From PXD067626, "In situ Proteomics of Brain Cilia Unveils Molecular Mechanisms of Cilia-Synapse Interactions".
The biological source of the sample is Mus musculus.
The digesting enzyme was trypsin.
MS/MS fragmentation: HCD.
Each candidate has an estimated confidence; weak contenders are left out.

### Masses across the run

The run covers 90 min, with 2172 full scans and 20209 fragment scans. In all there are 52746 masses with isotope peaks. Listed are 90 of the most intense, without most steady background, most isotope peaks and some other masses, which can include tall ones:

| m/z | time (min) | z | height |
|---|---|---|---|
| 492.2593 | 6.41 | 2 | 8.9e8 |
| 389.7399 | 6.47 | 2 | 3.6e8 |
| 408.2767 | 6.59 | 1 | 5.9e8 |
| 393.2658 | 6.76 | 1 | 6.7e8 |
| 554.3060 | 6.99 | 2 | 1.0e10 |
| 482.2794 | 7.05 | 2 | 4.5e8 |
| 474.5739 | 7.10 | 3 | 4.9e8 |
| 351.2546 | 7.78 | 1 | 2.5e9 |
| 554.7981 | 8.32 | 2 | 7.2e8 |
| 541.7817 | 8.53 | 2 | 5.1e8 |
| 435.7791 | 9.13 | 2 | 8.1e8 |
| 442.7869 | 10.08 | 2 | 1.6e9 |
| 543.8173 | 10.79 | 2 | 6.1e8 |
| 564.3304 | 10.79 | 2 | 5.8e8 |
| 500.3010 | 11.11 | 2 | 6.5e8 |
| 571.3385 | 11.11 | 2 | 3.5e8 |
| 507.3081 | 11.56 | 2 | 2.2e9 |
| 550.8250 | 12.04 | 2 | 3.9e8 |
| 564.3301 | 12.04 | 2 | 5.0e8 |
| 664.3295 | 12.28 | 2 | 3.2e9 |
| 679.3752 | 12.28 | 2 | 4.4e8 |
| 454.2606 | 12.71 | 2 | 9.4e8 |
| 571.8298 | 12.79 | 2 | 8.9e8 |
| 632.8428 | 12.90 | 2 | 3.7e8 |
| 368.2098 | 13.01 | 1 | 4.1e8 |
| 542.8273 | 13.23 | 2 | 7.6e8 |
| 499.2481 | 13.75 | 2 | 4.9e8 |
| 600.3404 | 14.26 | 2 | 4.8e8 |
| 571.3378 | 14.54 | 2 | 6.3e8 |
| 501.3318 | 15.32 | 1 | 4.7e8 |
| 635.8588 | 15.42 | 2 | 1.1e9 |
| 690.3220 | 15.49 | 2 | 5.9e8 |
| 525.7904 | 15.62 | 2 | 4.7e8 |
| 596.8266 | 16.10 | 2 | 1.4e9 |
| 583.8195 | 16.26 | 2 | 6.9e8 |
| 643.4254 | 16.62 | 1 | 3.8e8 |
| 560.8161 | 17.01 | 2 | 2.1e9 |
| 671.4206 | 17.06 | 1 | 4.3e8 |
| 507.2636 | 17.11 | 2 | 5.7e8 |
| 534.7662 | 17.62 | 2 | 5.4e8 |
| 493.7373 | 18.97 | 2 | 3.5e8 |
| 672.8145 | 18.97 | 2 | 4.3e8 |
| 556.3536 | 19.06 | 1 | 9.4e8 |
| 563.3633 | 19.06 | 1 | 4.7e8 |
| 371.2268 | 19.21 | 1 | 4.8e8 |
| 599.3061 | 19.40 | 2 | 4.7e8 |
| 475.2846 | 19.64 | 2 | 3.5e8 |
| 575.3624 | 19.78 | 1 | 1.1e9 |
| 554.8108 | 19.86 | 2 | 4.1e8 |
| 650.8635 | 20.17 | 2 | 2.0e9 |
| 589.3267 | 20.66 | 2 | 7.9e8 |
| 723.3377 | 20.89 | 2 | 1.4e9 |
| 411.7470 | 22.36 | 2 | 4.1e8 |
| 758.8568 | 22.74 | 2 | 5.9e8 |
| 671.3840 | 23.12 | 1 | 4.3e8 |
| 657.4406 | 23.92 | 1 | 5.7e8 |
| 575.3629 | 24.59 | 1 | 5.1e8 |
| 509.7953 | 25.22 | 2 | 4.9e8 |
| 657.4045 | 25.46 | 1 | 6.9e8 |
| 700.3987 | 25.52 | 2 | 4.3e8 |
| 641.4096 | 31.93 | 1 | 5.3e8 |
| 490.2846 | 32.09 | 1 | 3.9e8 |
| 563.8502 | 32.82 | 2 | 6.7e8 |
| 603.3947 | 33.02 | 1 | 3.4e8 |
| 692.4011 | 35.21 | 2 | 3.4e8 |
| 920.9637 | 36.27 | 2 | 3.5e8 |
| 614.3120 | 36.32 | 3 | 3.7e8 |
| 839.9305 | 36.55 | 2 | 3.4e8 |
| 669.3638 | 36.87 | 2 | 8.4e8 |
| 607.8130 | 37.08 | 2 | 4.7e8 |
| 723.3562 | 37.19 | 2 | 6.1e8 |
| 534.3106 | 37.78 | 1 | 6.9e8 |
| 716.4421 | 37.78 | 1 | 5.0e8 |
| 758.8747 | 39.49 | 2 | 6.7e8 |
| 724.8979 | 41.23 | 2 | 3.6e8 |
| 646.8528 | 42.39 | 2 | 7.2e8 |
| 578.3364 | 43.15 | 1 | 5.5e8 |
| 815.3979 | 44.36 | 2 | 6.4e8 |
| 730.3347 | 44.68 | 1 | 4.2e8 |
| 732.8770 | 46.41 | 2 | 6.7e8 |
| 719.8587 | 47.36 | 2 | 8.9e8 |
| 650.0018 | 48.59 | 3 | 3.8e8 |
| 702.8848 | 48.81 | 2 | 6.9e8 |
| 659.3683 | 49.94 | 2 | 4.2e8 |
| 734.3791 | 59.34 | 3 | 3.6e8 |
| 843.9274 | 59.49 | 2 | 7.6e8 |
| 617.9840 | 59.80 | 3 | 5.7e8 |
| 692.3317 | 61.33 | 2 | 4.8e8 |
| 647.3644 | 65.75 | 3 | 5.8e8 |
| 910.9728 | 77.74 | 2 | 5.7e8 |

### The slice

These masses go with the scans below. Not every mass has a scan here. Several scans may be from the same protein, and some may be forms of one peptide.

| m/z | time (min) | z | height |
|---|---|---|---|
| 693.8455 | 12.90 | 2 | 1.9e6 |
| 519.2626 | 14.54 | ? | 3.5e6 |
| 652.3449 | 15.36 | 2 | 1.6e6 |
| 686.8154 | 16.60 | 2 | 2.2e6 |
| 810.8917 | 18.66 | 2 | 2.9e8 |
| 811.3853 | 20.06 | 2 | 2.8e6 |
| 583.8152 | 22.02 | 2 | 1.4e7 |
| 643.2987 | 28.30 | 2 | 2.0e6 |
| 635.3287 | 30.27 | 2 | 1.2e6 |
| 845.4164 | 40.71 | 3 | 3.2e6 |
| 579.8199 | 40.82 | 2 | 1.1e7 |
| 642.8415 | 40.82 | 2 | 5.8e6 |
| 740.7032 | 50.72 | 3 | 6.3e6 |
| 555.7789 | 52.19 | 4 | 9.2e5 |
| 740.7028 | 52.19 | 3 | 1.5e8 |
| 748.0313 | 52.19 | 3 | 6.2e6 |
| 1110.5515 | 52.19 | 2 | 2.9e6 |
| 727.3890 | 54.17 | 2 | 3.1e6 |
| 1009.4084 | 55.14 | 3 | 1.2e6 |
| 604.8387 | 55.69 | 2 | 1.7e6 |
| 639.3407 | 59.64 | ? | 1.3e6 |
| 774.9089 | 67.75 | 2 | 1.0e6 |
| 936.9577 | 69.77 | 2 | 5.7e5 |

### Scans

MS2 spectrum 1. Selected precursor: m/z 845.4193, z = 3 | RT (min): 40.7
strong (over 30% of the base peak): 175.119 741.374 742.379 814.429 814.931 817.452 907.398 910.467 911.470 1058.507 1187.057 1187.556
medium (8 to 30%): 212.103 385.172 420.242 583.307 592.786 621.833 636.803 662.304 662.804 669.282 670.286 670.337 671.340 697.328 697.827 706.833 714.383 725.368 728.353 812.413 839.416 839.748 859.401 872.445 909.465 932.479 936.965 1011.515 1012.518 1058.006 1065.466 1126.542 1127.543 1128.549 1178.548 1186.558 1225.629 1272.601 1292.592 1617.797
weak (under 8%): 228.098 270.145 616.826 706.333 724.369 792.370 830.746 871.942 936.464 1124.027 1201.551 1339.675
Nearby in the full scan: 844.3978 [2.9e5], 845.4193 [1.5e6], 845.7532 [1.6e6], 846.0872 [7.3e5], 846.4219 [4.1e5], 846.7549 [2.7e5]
Candidate: [TMTpro]-DNEEDTGLNPGRDSVTNQIR
Confidence: 0.99
Next best: n/a
Labelled peaks: 175.119 [y1]; 420.242 [b1]; 621.833 [y11(2+)]; 670.337 [y12-NH3(2+)]; 792.370 [b4]; 814.429 [y15(2+)]; 814.931 [y15(2+) M+1]; 817.452 [y7]; 839.416 [precursor-H2O(3+)]; 839.748 [precursor-NH3(3+)]; 859.401 [b13(2+)]; 871.942 [y16(2+)]; 872.445 [y16(2+) M+1]; 907.398 [b5]; 932.479 [y8]; 936.464 [y17(2+)]; 936.965 [y17(2+) M+1]; 1058.006 [y19(2+)]; 1058.507 [y19(2+) M+1]; 1065.466 [b7]; 1124.027 [b18(2+)]; 1178.548 [b8]; 1225.629 [y11-NH3]; 1292.592 [b9]; 1339.675 [y12-NH3]

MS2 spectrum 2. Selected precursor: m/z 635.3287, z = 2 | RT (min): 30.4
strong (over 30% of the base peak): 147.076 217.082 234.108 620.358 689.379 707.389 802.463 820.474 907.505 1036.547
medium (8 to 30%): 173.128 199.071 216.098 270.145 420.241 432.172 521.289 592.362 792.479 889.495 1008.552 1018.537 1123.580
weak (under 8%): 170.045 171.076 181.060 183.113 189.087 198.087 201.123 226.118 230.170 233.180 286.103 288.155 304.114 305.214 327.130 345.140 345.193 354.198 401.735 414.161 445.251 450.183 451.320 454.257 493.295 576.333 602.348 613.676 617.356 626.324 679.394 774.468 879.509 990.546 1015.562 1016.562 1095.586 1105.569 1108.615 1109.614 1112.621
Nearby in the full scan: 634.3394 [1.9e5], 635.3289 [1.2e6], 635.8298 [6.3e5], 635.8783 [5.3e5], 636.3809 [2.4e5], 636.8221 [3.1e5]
Candidate: [TMTpro]-DTVSISESQ
Confidence: 0.99
Next best: n/a
Labelled peaks: 147.076 [y1]; 173.128 [internal TV-CO]; 183.113 [internal TV-H2O]; 201.123 [internal TV]; 216.098 [y2-H2O]; 217.082 [y2-NH3]; 234.108 [y2]; 270.145 [internal TVS-H2O]; 286.103 [internal SES-H2O]; 288.155 [internal TVS]; 304.114 [internal SES]; 305.214 [cleaved tag]; 345.140 [y3-H2O]; 420.241 [b1]; 432.172 [y4-H2O]; 450.183 [y4]; 493.295 [a2]; 521.289 [b2]; 592.362 [a3]; 602.348 [b3-H2O]; 620.358 [b3]; 626.324 [precursor-H2O(2+)]; 679.394 [a4]; 689.379 [b4-H2O]; 707.389 [b4]; 792.479 [a5]; 802.463 [b5-H2O]; 820.474 [b5]; 879.509 [a6]; 889.495 [b6-H2O]; 907.505 [b6]; 1008.552 [a7]; 1018.537 [b7-H2O]; 1036.547 [b7]; 1095.586 [a8]; 1105.569 [b8-H2O]; 1123.580 [b8]

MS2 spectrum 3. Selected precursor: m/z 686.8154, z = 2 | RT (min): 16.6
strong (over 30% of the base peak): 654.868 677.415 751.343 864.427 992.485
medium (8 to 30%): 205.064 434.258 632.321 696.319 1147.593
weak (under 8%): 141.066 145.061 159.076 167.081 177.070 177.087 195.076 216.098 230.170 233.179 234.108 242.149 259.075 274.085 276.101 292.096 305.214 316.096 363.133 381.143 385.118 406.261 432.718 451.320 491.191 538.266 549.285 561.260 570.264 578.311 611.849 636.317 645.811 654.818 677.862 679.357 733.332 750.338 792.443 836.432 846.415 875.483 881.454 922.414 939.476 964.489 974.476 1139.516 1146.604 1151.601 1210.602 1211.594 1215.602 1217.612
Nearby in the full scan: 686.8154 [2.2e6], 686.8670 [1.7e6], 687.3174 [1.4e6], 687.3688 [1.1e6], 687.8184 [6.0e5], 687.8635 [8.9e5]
Candidate: [TMTpro]-EDSDIQM[Oxidation]GSA
Confidence: 0.99
Next best: n/a
Labelled peaks: 145.061 [internal GS]; 159.076 [y2-H2O]; 177.070 [internal M[Oxidation]G-CO]; 177.087 [y2]; 205.064 [internal M[Oxidation]G]; 216.098 [y3-H2O]; 234.108 [y3]; 242.149 [internal IQ]; 274.085 [internal M[Oxidation]GS-H2O]; 276.101 [internal QM[Oxidation]]; 292.096 [internal M[Oxidation]GS]; 305.214 [cleaved tag]; 363.133 [y4-H2O]; 381.143 [y4]; 406.261 [a1]; 434.258 [b1]; 491.191 [y5-H2O]; 549.285 [b2]; 636.317 [b3]; 654.818 [precursor-CH4SO(2+)]; 733.332 [b4-H2O]; 751.343 [b4]; 836.432 [a5]; 846.415 [b5-H2O]; 864.427 [b5]; 964.489 [a6]; 974.476 [b6-H2O]; 992.485 [b6]; 1139.516 [b7]

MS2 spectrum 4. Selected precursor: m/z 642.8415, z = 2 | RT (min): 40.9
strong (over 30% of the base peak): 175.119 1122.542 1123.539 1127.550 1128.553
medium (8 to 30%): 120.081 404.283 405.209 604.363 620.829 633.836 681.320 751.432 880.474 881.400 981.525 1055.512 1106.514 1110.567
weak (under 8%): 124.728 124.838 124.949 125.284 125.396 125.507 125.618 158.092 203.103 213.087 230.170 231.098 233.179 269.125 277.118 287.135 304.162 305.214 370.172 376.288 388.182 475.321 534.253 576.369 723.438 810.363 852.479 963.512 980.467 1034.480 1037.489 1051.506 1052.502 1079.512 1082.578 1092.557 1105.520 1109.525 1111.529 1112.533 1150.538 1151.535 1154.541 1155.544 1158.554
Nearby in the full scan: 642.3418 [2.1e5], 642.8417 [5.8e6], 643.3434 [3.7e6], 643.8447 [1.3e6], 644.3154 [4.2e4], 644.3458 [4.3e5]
Candidate: [TMTpro]-VAEFETER
Confidence: 0.99
Next best: n/a
Labelled peaks: 120.081 [immonium F]; 158.092 [y1-NH3]; 175.119 [y1]; 203.103 [internal ET-CO]; 213.087 [internal ET-H2O]; 231.098 [internal ET]; 277.118 [internal EF]; 287.135 [y2-NH3]; 304.162 [y2]; 305.214 [cleaved tag]; 376.288 [a1]; 388.182 [y3-NH3]; 404.283 [b1]; 405.209 [y3]; 475.321 [b2]; 534.253 [y4]; 576.369 [a3]; 604.363 [b3]; 633.836 [precursor-H2O(2+)]; 681.320 [y5]; 723.438 [a4]; 751.432 [b4]; 810.363 [y6]; 852.479 [a5]; 880.474 [b5]; 881.400 [y7]; 963.512 [b6-H2O]; 981.525 [b6]; 1092.557 [b7-H2O]; 1110.567 [b7]

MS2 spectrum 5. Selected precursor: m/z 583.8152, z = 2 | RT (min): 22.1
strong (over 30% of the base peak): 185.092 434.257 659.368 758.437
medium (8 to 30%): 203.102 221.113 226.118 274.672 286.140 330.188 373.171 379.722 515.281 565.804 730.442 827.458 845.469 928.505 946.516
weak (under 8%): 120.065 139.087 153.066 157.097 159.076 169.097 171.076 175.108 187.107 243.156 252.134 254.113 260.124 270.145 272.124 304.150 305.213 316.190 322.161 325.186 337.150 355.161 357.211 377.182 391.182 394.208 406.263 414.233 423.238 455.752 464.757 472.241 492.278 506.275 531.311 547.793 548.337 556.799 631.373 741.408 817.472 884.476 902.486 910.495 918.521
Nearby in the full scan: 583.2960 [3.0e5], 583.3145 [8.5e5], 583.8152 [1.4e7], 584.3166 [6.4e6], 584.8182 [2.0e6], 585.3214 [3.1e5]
Candidate: [TMTpro]-EPQVSTTT
Confidence: 0.99
Next best: n/a
Labelled peaks: 120.065 [y1]; 169.097 [internal VS-H2O]; 187.107 [internal VS]; 203.102 [y2-H2O]; 221.113 [y2]; 226.118 [internal PQ]; 304.150 [y3-H2O]; 305.213 [cleaved tag]; 322.161 [y3]; 325.186 [internal PQV]; 391.182 [y4-H2O]; 406.263 [a1]; 434.257 [b1]; 531.311 [b2]; 631.373 [a3]; 659.368 [b3]; 730.442 [a4]; 741.408 [b4-NH3]; 758.437 [b4]; 817.472 [a5]; 827.458 [b5-H2O]; 845.469 [b5]; 918.521 [a6]; 928.505 [b6-H2O]; 946.516 [b6]

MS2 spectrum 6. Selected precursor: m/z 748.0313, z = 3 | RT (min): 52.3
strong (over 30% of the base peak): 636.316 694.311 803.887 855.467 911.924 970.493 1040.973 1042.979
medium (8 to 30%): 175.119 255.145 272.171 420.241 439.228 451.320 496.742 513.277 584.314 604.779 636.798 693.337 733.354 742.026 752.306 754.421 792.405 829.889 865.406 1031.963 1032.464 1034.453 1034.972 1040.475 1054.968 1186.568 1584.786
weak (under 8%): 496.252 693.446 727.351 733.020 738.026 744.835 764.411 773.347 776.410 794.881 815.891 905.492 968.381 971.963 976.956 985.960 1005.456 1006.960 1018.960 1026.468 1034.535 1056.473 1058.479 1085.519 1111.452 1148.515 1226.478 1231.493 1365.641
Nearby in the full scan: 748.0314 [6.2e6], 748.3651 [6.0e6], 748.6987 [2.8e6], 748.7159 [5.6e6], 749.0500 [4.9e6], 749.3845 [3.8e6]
Candidate: [TMTpro]-DTDGVLETDDTGIAPGSPR with a sodium ion in place of a proton (+21.982 Da); the site is not settled
Confidence: 0.90
Next best: n/a
Labelled peaks: 175.119 [y1]; 255.145 [y2-NH3]; 272.171 [y2]; 420.241 [b1]; 496.252 [y5-NH3]; 513.277 [y5]; 584.314 [y6]; 636.316 [b3]; 693.337 [b4]; 742.026 [precursor-H2O(3+)]; 754.421 [y8]; 764.411 [a5]; 792.405 [b5]; 794.881 [y16-H2O(2+)]; 803.887 [y16(2+)]; 855.467 [y9]; 905.492 [b6]; 911.924 [y18(2+)]; 970.493 [y10]; 1085.519 [y11]; 1186.568 [y12]

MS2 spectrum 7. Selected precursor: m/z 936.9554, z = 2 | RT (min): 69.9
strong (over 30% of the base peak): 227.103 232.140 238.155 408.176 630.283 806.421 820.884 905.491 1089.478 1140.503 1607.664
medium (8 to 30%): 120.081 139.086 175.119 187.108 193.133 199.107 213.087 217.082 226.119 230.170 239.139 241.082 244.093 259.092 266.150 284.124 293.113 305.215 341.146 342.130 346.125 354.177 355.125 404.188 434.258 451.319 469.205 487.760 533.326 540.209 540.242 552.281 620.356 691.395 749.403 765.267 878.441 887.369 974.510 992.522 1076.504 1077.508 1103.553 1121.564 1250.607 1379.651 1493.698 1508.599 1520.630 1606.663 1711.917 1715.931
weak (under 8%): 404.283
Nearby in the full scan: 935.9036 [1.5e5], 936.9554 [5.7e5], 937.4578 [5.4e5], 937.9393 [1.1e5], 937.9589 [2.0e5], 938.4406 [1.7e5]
Candidate: [TMTpro]-EVSADVSEEENFLT
Confidence: 0.99
Next best: n/a
Labelled peaks: 120.081 [immonium F]; 305.215 [cleaved tag]; 346.125 [internal SEE]; 434.258 [b1]; 533.326 [b2]; 620.356 [b3]; 691.395 [b4]; 806.421 [b5]; 905.491 [b6]; 974.510 [b7-H2O]; 992.522 [b7]; 1103.553 [b8-H2O]; 1121.564 [b8]; 1250.607 [b9]; 1379.651 [b10]; 1493.698 [b11]

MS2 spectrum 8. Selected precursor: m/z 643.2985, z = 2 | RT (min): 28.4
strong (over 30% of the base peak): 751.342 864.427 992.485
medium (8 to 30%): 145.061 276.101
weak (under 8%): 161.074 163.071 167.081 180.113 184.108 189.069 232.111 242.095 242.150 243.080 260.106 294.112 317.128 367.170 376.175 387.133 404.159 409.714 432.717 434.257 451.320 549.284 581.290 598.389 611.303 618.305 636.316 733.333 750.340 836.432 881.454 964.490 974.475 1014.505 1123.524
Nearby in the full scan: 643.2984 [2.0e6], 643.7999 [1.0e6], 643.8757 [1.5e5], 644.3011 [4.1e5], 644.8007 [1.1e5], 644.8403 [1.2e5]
Against scan 3, the neutral mass is about 87.03 Da lighter. Shared peaks include scan 3's b1, b2, b3, b4, b5 and b6. Moved by the same mass: that scan's y4 to 294.112 (y3 here).
Candidate: [TMTpro]-EDSDIQMGS
Confidence: 0.99
Next best: n/a
Labelled peaks: 145.061 [y2-H2O]; 161.074 [internal MG-CO]; 163.071 [y2]; 189.069 [internal MG]; 232.111 [internal QM-CO]; 242.150 [internal IQ]; 260.106 [internal QM]; 276.101 [y3-H2O]; 294.112 [y3]; 317.128 [internal QMG]; 404.159 [y4-H2O]; 434.257 [b1]; 549.284 [b2]; 618.305 [b3-H2O]; 636.316 [b3]; 733.333 [b4-H2O]; 751.342 [b4]; 836.432 [a5]; 864.427 [b5]; 964.490 [a6]; 974.475 [b6-H2O]; 992.485 [b6]; 1123.524 [b7]

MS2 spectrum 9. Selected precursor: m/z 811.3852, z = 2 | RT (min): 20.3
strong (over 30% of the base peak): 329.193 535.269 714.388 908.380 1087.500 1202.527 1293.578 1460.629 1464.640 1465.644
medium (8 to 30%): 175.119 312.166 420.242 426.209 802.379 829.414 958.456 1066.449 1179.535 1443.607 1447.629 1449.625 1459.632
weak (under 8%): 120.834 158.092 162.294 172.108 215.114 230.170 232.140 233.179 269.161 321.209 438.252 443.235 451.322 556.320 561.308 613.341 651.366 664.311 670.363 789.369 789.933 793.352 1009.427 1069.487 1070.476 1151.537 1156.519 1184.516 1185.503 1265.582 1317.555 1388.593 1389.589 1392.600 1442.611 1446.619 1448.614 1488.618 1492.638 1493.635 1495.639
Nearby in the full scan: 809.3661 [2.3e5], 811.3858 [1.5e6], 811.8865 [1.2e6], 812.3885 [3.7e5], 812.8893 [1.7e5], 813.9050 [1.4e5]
Candidate: [TMTpro]-DN[Deamidated]EEDTGLNPGR
Confidence: 0.99
Next best: n/a
Labelled peaks: 158.092 [y1-NH3]; 175.119 [y1]; 215.114 [y2-NH3]; 232.140 [y2]; 312.166 [y3-NH3]; 329.193 [y3]; 420.242 [b1]; 426.209 [y4-NH3]; 443.235 [y4]; 535.269 [b2]; 556.320 [y5]; 613.341 [y6]; 664.311 [b3]; 714.388 [y7]; 793.352 [b4]; 802.379 [precursor-H2O(2+)]; 829.414 [y8]; 908.380 [b5]; 958.456 [y9]; 1009.427 [b6]; 1066.449 [b7]; 1069.487 [y10-H2O]; 1070.476 [y10-NH3]; 1087.500 [y10]; 1151.537 [a8]; 1179.535 [b8]; 1184.516 [y11-H2O]; 1185.503 [y11-NH3]; 1202.527 [y11]; 1265.582 [a9]; 1293.578 [b9]

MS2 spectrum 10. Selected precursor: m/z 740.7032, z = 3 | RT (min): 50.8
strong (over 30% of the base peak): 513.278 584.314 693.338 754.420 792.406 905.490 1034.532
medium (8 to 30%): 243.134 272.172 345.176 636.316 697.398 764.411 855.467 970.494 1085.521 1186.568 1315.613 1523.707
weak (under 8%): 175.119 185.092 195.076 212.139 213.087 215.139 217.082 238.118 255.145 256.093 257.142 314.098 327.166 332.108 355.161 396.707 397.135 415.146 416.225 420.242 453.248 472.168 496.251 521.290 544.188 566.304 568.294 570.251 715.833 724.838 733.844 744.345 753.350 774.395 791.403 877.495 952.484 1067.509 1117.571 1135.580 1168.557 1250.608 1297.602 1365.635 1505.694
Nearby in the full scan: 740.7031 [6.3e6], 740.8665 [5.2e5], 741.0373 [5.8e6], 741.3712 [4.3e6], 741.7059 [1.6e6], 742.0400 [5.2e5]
Relative to scan 6, the neutral mass is about 21.98 Da lighter. Recurring here: that scan's y2, y5, y6, y8, y9, y10, y11 and y12.
Candidate: [TMTpro]-DTDGVLETDDTGIAPGSPR
Confidence: 0.99
Next best: n/a
Labelled peaks: 175.119 [y1]; 185.092 [internal SP]; 215.139 [internal LE-CO]; 217.082 [internal TD]; 243.134 [internal LE]; 255.145 [y2-NH3]; 257.142 [y5(2+)]; 272.172 [y2]; 314.098 [internal TDD-H2O]; 332.108 [internal TDD]; 416.225 [y4]; 420.242 [b1]; 496.251 [y5-NH3]; 513.278 [y5]; 521.290 [b2]; 566.304 [y6-H2O]; 584.314 [y6]; 636.316 [b3]; 693.338 [b4]; 697.398 [y7]; 754.420 [y8]; 764.411 [a5]; 774.395 [b5-H2O]; 792.406 [b5]; 855.467 [y9]; 877.495 [a6]; 905.490 [b6]; 952.484 [y10-H2O]; 970.494 [y10]; 1034.532 [b7]; 1067.509 [y11-H2O]; 1085.521 [y11]; 1117.571 [b8-H2O]; 1135.580 [b8]; 1168.557 [y12-H2O]; 1186.568 [y12]; 1250.608 [b9]; 1297.602 [y13-H2O]; 1315.613 [y13]; 1365.635 [b10]; 1505.694 [b12-H2O]; 1523.707 [b12]

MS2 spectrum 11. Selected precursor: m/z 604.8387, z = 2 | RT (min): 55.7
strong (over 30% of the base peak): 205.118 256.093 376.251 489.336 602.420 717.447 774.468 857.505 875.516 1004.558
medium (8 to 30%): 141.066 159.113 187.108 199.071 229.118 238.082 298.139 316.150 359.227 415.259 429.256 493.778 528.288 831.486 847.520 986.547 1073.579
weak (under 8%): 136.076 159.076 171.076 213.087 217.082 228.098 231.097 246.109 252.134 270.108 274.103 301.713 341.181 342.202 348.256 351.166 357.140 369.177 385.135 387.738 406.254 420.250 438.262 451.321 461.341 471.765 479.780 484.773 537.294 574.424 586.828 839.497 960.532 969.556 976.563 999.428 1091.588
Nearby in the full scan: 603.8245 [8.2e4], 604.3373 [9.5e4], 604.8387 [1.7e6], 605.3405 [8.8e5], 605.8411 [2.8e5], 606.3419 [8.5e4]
Candidate: [TMTpro]-AIIDGTESV
Confidence: 0.99
Next best: n/a
Labelled peaks: 141.066 [internal GT-H2O]; 159.076 [internal GT]; 187.108 [y2-H2O]; 199.071 [internal ES-H2O]; 205.118 [y2]; 213.087 [internal TE-H2O]; 217.082 [internal ES]; 229.118 [internal ID]; 231.097 [internal TE]; 256.093 [internal DGT-H2O]; 274.103 [internal DGT]; 316.150 [y3-H2O]; 342.202 [internal IID]; 348.256 [a1]; 376.251 [b1]; 461.341 [a2]; 489.336 [b2]; 574.424 [a3]; 602.420 [b3]; 717.447 [b4]; 774.468 [b5]; 847.520 [a6]; 857.505 [b6-H2O]; 875.516 [b6]; 976.563 [a7]; 986.547 [b7-H2O]; 1004.558 [b7]; 1073.579 [b8-H2O]; 1091.588 [b8]

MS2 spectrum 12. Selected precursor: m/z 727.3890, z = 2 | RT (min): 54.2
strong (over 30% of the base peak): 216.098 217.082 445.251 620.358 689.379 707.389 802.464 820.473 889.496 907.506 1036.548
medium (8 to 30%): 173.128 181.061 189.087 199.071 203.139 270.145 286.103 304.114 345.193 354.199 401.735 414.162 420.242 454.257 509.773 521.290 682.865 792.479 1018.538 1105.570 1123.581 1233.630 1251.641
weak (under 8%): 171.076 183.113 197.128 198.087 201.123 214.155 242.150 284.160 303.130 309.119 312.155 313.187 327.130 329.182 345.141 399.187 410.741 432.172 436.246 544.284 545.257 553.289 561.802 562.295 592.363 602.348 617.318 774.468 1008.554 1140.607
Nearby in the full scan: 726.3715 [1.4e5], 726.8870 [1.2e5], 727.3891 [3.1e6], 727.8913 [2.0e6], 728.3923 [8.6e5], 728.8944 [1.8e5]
Relative to scan 2, this peptide measures about 184.12 Da heavier. Shared peaks include that scan's b1, b2, b3, b4, b5, b6, b7 and b8.
Candidate: [TMTpro]-DTVSISESQLA
Confidence: 0.99
Next best: n/a
Labelled peaks: 173.128 [internal TV-CO]; 183.113 [internal TV-H2O]; 189.087 [internal SE-CO]; 198.087 [internal SQ-H2O]; 199.071 [internal SE-H2O]; 201.123 [internal TV]; 203.139 [y2]; 214.155 [internal QL-CO]; 216.098 [internal SQ]; 217.082 [internal SE]; 242.150 [internal QL]; 286.103 [internal SES-H2O]; 304.114 [internal SES]; 313.187 [y3-H2O]; 327.130 [internal ESQ-H2O]; 329.182 [internal SQL]; 345.141 [internal ESQ]; 420.242 [b1]; 432.172 [internal SESQ]; 521.290 [b2]; 592.363 [a3]; 602.348 [b3-H2O]; 620.358 [b3]; 689.379 [b4-H2O]; 707.389 [b4]; 792.479 [a5]; 802.464 [b5-H2O]; 820.473 [b5]; 889.496 [b6-H2O]; 907.506 [b6]; 1008.554 [a7]; 1018.538 [b7-H2O]; 1036.548 [b7]; 1105.570 [b8-H2O]; 1123.581 [b8]; 1233.630 [b9-H2O]; 1251.641 [b9]

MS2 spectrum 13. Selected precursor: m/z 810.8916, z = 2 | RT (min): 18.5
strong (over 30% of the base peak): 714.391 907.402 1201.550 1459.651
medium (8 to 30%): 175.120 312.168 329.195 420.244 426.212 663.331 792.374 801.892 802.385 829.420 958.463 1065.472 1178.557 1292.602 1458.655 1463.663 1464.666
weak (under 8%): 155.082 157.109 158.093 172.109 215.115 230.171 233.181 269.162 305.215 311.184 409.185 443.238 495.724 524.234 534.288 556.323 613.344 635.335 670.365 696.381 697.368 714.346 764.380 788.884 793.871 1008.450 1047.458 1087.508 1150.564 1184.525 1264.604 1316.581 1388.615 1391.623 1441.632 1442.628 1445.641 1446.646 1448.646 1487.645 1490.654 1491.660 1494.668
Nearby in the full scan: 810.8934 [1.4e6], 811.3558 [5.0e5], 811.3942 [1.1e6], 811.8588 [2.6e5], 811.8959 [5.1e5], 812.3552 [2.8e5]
Compared with scan 9, the neutral mass is about 0.99 Da lighter. Shared peaks include scan 9's y3, y4, y5, y6, y7, y8, y9 and y10. Shifted by that mass: scan 9's b2 to 534.288, b3 to 663.331, b4 to 792.374, b5 to 907.402, b6 to 1008.450.
Candidate: [TMTpro]-DNEEDTGLNPGR
Confidence: 0.99
Next best: n/a
Labelled peaks: 155.082 [internal PG]; 157.109 [y1-H2O]; 158.093 [y1-NH3]; 175.120 [y1]; 215.115 [y2-NH3]; 305.215 [cleaved tag]; 311.184 [y3-H2O]; 312.168 [y3-NH3]; 329.195 [y3]; 420.244 [b1]; 426.212 [y4-NH3]; 443.238 [y4]; 534.288 [b2]; 556.323 [y5]; 613.344 [y6]; 635.335 [a3]; 663.331 [b3]; 696.381 [y7-H2O]; 697.368 [y7-NH3]; 714.391 [y7]; 764.380 [a4]; 792.374 [b4]; 801.892 [precursor-H2O(2+)]; 802.385 [precursor-NH3(2+)]; 829.420 [y8]; 907.402 [b5]; 958.463 [y9]; 1008.450 [b6]; 1047.458 [b7-H2O]; 1065.472 [b7]; 1087.508 [y10]; 1150.564 [a8]; 1178.557 [b8]; 1184.525 [y11-NH3]; 1201.550 [y11]; 1264.604 [a9]; 1292.602 [b9]

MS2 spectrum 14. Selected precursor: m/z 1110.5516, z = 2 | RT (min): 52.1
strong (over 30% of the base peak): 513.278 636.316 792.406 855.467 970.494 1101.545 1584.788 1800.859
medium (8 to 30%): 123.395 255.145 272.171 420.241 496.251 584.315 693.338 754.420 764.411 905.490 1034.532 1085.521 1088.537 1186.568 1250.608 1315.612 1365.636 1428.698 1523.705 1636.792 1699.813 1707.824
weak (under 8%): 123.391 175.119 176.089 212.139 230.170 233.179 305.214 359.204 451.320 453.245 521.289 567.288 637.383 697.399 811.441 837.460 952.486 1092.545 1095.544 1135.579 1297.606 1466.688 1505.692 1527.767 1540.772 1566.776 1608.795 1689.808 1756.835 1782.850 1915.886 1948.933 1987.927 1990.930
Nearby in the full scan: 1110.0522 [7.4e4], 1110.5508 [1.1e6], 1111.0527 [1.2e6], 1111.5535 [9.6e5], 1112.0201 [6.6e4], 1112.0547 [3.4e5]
Same neutral mass as scan 10, at another charge. Recurring here: that scan's y6, y7, y8, y9, y10, y11, y12 and y13.
Candidate: [TMTpro]-DTDGVLETDDTGIAPGSPR
Confidence: 0.99
Next best: n/a
Labelled peaks: 175.119 [y1]; 255.145 [y2-NH3]; 272.171 [y2]; 305.214 [cleaved tag]; 359.204 [y3]; 420.241 [b1]; 496.251 [y5-NH3]; 513.278 [y5]; 521.289 [b2]; 567.288 [y6-NH3]; 584.315 [y6]; 636.316 [b3]; 693.338 [b4]; 697.399 [y7]; 754.420 [y8]; 764.411 [a5]; 792.406 [b5]; 837.460 [y9-H2O]; 855.467 [y9]; 905.490 [b6]; 952.486 [y10-H2O]; 970.494 [y10]; 1034.532 [b7]; 1085.521 [y11]; 1101.545 [precursor-H2O(2+)]; 1135.579 [b8]; 1186.568 [y12]; 1250.608 [b9]; 1297.606 [y13-H2O]; 1315.612 [y13]; 1365.636 [b10]; 1428.698 [y14]; 1466.688 [b11]; 1505.692 [b12-H2O]; 1523.705 [b12]; 1527.767 [y15]; 1566.776 [y16-H2O]; 1584.788 [y16]; 1608.795 [a13]; 1636.792 [b13]; 1689.808 [b14-H2O]; 1699.813 [y17]; 1707.824 [b14]; 1782.850 [y18-H2O]; 1800.859 [y18]; 1948.933 [b17]

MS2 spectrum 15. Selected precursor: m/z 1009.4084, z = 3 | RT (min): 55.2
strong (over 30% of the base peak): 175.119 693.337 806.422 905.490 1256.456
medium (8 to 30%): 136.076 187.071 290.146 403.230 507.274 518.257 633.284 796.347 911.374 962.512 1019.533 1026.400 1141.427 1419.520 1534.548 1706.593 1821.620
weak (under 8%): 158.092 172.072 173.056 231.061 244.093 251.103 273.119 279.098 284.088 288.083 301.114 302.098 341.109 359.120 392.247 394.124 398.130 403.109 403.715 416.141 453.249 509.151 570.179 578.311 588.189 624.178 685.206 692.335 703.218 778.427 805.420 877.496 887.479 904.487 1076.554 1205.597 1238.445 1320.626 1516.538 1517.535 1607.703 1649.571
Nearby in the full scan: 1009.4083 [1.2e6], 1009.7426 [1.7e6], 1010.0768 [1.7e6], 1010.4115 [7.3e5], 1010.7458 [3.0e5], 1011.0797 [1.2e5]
Candidate: [TMTpro]-SDADLVGGGEDGDDYDDDDYDDIDR
Confidence: 0.99
Next best: n/a
Labelled peaks: 136.076 [immonium Y]; 158.092 [y1-NH3]; 172.072 [internal GGG]; 173.056 [internal DG]; 175.119 [y1]; 187.071 [internal DA]; 231.061 [internal DD]; 244.093 [internal GGE]; 251.103 [internal DY-CO]; 273.119 [y2-NH3]; 279.098 [internal DY]; 288.083 [internal DGD]; 290.146 [y2]; 301.114 [internal GGGE]; 302.098 [internal DAD]; 359.120 [internal GGED]; 392.247 [b1]; 394.124 [internal DDY]; 403.109 [internal DGDD]; 403.230 [y3]; 507.274 [b2]; 509.151 [internal DDYD]; 518.257 [y4]; 578.311 [b3]; 633.284 [y5]; 693.337 [b4]; 778.427 [a5]; 796.347 [y6]; 806.422 [b5]; 877.496 [a6]; 887.479 [b6-H2O]; 905.490 [b6]; 911.374 [y7]; 962.512 [b7]; 1019.533 [b8]; 1026.400 [y8]; 1076.554 [b9]; 1141.427 [y9]; 1205.597 [b10]; 1238.445 [y10-H2O]; 1256.456 [y10]; 1320.626 [b11]; 1419.520 [y11]; 1516.538 [y12-H2O]; 1517.535 [y12-H2O M+1]; 1534.548 [y12]; 1607.703 [b14]; 1649.571 [y13]; 1706.593 [y14]; 1821.620 [y15]

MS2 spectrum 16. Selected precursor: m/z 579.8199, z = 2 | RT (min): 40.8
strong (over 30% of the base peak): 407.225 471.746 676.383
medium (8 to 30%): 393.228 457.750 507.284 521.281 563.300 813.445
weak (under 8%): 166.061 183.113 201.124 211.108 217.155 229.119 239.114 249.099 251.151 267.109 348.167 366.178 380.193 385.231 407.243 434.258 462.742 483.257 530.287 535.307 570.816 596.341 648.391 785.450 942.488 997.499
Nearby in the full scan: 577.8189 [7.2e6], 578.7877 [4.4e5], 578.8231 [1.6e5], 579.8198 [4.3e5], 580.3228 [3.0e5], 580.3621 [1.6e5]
Candidate: [TMTpro]-EEIHEVV
Confidence: 0.99
Next best: n/a
Labelled peaks: 201.124 [internal EV-CO]; 211.108 [internal EV-H2O]; 217.155 [y2]; 229.119 [internal EV]; 239.114 [internal HE-CO]; 249.099 [internal HE-H2O]; 251.151 [internal IH]; 267.109 [internal HE]; 348.167 [internal HEV-H2O]; 366.178 [internal HEV]; 380.193 [internal EIH]; 407.225 [b4(2+)]; 434.258 [b1]; 462.742 [b5-H2O(2+)]; 471.746 [b5(2+)]; 483.257 [y4]; 521.281 [b6(2+)]; 535.307 [a2]; 563.300 [b2]; 570.816 [precursor-H2O(2+)]; 596.341 [y5]; 648.391 [a3]; 676.383 [b3]; 785.450 [a4]; 813.445 [b4]; 942.488 [b5]

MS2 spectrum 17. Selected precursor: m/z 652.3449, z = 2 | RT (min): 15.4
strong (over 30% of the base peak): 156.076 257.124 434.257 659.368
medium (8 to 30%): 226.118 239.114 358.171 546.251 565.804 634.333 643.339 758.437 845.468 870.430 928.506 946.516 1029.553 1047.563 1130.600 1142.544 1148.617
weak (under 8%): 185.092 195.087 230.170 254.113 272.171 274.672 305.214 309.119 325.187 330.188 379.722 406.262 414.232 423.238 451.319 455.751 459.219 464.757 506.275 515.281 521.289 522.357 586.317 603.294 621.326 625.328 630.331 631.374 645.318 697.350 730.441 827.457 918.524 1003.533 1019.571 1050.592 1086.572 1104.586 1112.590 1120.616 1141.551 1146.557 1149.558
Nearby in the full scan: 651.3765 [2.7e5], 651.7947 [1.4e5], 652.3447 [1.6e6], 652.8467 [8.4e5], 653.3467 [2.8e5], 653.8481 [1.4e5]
Relative to scan 5, the neutral mass is about 137.06 Da heavier. Shared peaks include scan 5's b1, b3, b4, b5 and b6. Shifted by that mass: scan 5's y1 to 257.124 (y2 here), y2 to 358.171 (y3 here), y3 to 459.219 (y4 here).
Candidate: [TMTpro]-EPQVSTTTH
Confidence: 0.99
Next best: n/a
Labelled peaks: 156.076 [y1]; 226.118 [internal PQ]; 239.114 [y2-H2O]; 257.124 [y2]; 305.214 [cleaved tag]; 325.187 [internal PQV]; 358.171 [y3]; 406.262 [a1]; 434.257 [b1]; 459.219 [y4]; 546.251 [y5]; 631.374 [a3]; 643.339 [precursor-H2O(2+)]; 645.318 [y6]; 659.368 [b3]; 730.441 [a4]; 758.437 [b4]; 827.457 [b5-H2O]; 845.468 [b5]; 870.430 [y8]; 918.524 [a6]; 928.506 [b6-H2O]; 946.516 [b6]; 1019.571 [a7]; 1029.553 [b7-H2O]; 1047.563 [b7]; 1120.616 [a8]; 1130.600 [b8-H2O]; 1148.617 [b8]

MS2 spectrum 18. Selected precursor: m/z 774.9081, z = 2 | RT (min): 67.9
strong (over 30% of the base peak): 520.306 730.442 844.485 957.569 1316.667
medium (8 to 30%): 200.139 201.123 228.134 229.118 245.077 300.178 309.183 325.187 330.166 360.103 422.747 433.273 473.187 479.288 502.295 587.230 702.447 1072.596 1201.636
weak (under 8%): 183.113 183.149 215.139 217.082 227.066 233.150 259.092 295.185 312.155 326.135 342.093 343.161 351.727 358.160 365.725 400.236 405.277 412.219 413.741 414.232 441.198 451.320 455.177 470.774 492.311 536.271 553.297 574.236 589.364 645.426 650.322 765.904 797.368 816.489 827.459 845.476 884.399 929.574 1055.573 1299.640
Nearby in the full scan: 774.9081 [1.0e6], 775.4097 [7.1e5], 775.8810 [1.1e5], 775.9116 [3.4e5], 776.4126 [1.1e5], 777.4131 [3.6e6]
Candidate: [TMTpro]-QSPINIDEDLT
Confidence: 0.99
Next best: n/a
Labelled peaks: 200.139 [internal IN-CO]; 201.123 [internal ID-CO]; 215.139 [y2-H2O]; 217.082 [internal DE-CO]; 227.066 [internal DE-H2O]; 228.134 [internal IN]; 229.118 [internal ID]; 233.150 [y2]; 245.077 [internal DE]; 325.187 [internal PIN]; 330.166 [y3-H2O]; 342.093 [internal DED-H2O]; 343.161 [internal NID]; 358.160 [internal IDE]; 360.103 [internal DED]; 405.277 [a1]; 412.219 [internal SPIN]; 433.273 [b1]; 473.187 [internal IDED]; 492.311 [a2]; 502.295 [b2-H2O]; 520.306 [b2]; 553.297 [internal PINID]; 574.236 [y5-H2O]; 589.364 [a3]; 702.447 [a4]; 730.442 [b4]; 765.904 [precursor-H2O(2+)]; 816.489 [a5]; 827.459 [b5-NH3]; 844.485 [b5]; 929.574 [a6]; 957.569 [b6]; 1055.573 [b7-NH3]; 1072.596 [b7]; 1201.636 [b8]; 1299.640 [b9-NH3]; 1316.667 [b9]

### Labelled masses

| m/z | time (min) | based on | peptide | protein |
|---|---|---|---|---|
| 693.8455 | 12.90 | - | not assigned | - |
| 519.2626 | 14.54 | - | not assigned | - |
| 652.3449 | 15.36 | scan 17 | [TMTpro]-EPQVSTTTH | Ptprz1 |
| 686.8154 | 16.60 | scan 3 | [TMTpro]-EDSDIQM[Oxidation]GSA | Ptprz1 |
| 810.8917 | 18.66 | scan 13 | [TMTpro]-DNEEDTGLNPGR | Ptprz1 |
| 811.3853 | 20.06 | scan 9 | [TMTpro]-DN[Deamidated]EEDTGLNPGR | Ptprz1 |
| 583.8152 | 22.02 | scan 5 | [TMTpro]-EPQVSTTT | Ptprz1 |
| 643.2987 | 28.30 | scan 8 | [TMTpro]-EDSDIQMGS | Ptprz1 |
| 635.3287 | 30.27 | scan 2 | [TMTpro]-DTVSISESQ | Ptprz1 |
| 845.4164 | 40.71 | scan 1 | [TMTpro]-DNEEDTGLNPGRDSVTNQIR | Ptprz1 |
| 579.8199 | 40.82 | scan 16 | [TMTpro]-EEIHEVV | Ptprz1 |
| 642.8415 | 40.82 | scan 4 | [TMTpro]-VAEFETER | Ptprz1 |
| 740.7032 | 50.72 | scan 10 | [TMTpro]-DTDGVLETDDTGIAPGSPR | Ptprz1 |
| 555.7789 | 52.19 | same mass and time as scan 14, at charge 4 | [TMTpro]-DTDGVLETDDTGIAPGSPR | Ptprz1 |
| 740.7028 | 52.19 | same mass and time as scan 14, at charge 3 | [TMTpro]-DTDGVLETDDTGIAPGSPR | Ptprz1 |
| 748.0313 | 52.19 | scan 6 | [TMTpro]-DTDGVLETDDTGIAPGSPR plus a sodium ion in place of a proton (+21.982 Da), site not determined | Ptprz1 |
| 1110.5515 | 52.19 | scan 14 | [TMTpro]-DTDGVLETDDTGIAPGSPR | Ptprz1 |
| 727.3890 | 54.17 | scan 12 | [TMTpro]-DTVSISESQLA | Ptprz1 |
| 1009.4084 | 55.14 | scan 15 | [TMTpro]-SDADLVGGGEDGDDYDDDDYDDIDR | Ptprz1 |
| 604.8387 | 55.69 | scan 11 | [TMTpro]-AIIDGTESV | Ptprz1 |
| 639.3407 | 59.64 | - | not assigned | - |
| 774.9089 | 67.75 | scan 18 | [TMTpro]-QSPINIDEDLT | Ptprz1 |
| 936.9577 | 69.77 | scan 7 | [TMTpro]-EVSADVSEEENFLT | Ptprz1 |

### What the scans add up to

- Scans 1, 2, 3, 4, 5, 6, 7, 8, 9, 10, 11, 12, 13, 14, 15, 16, 17 and 18: 15 peptides of Receptor-type tyrosine-protein phosphatase zeta (Ptprz1, B9EKR1). These scans cover residues 61-71, 195-203, 251-261, 304-310, 436-455, 458-466, 507-514, 570-583, 1416-1440, 1517-1526 and 1574-1592 of its 2312 residues.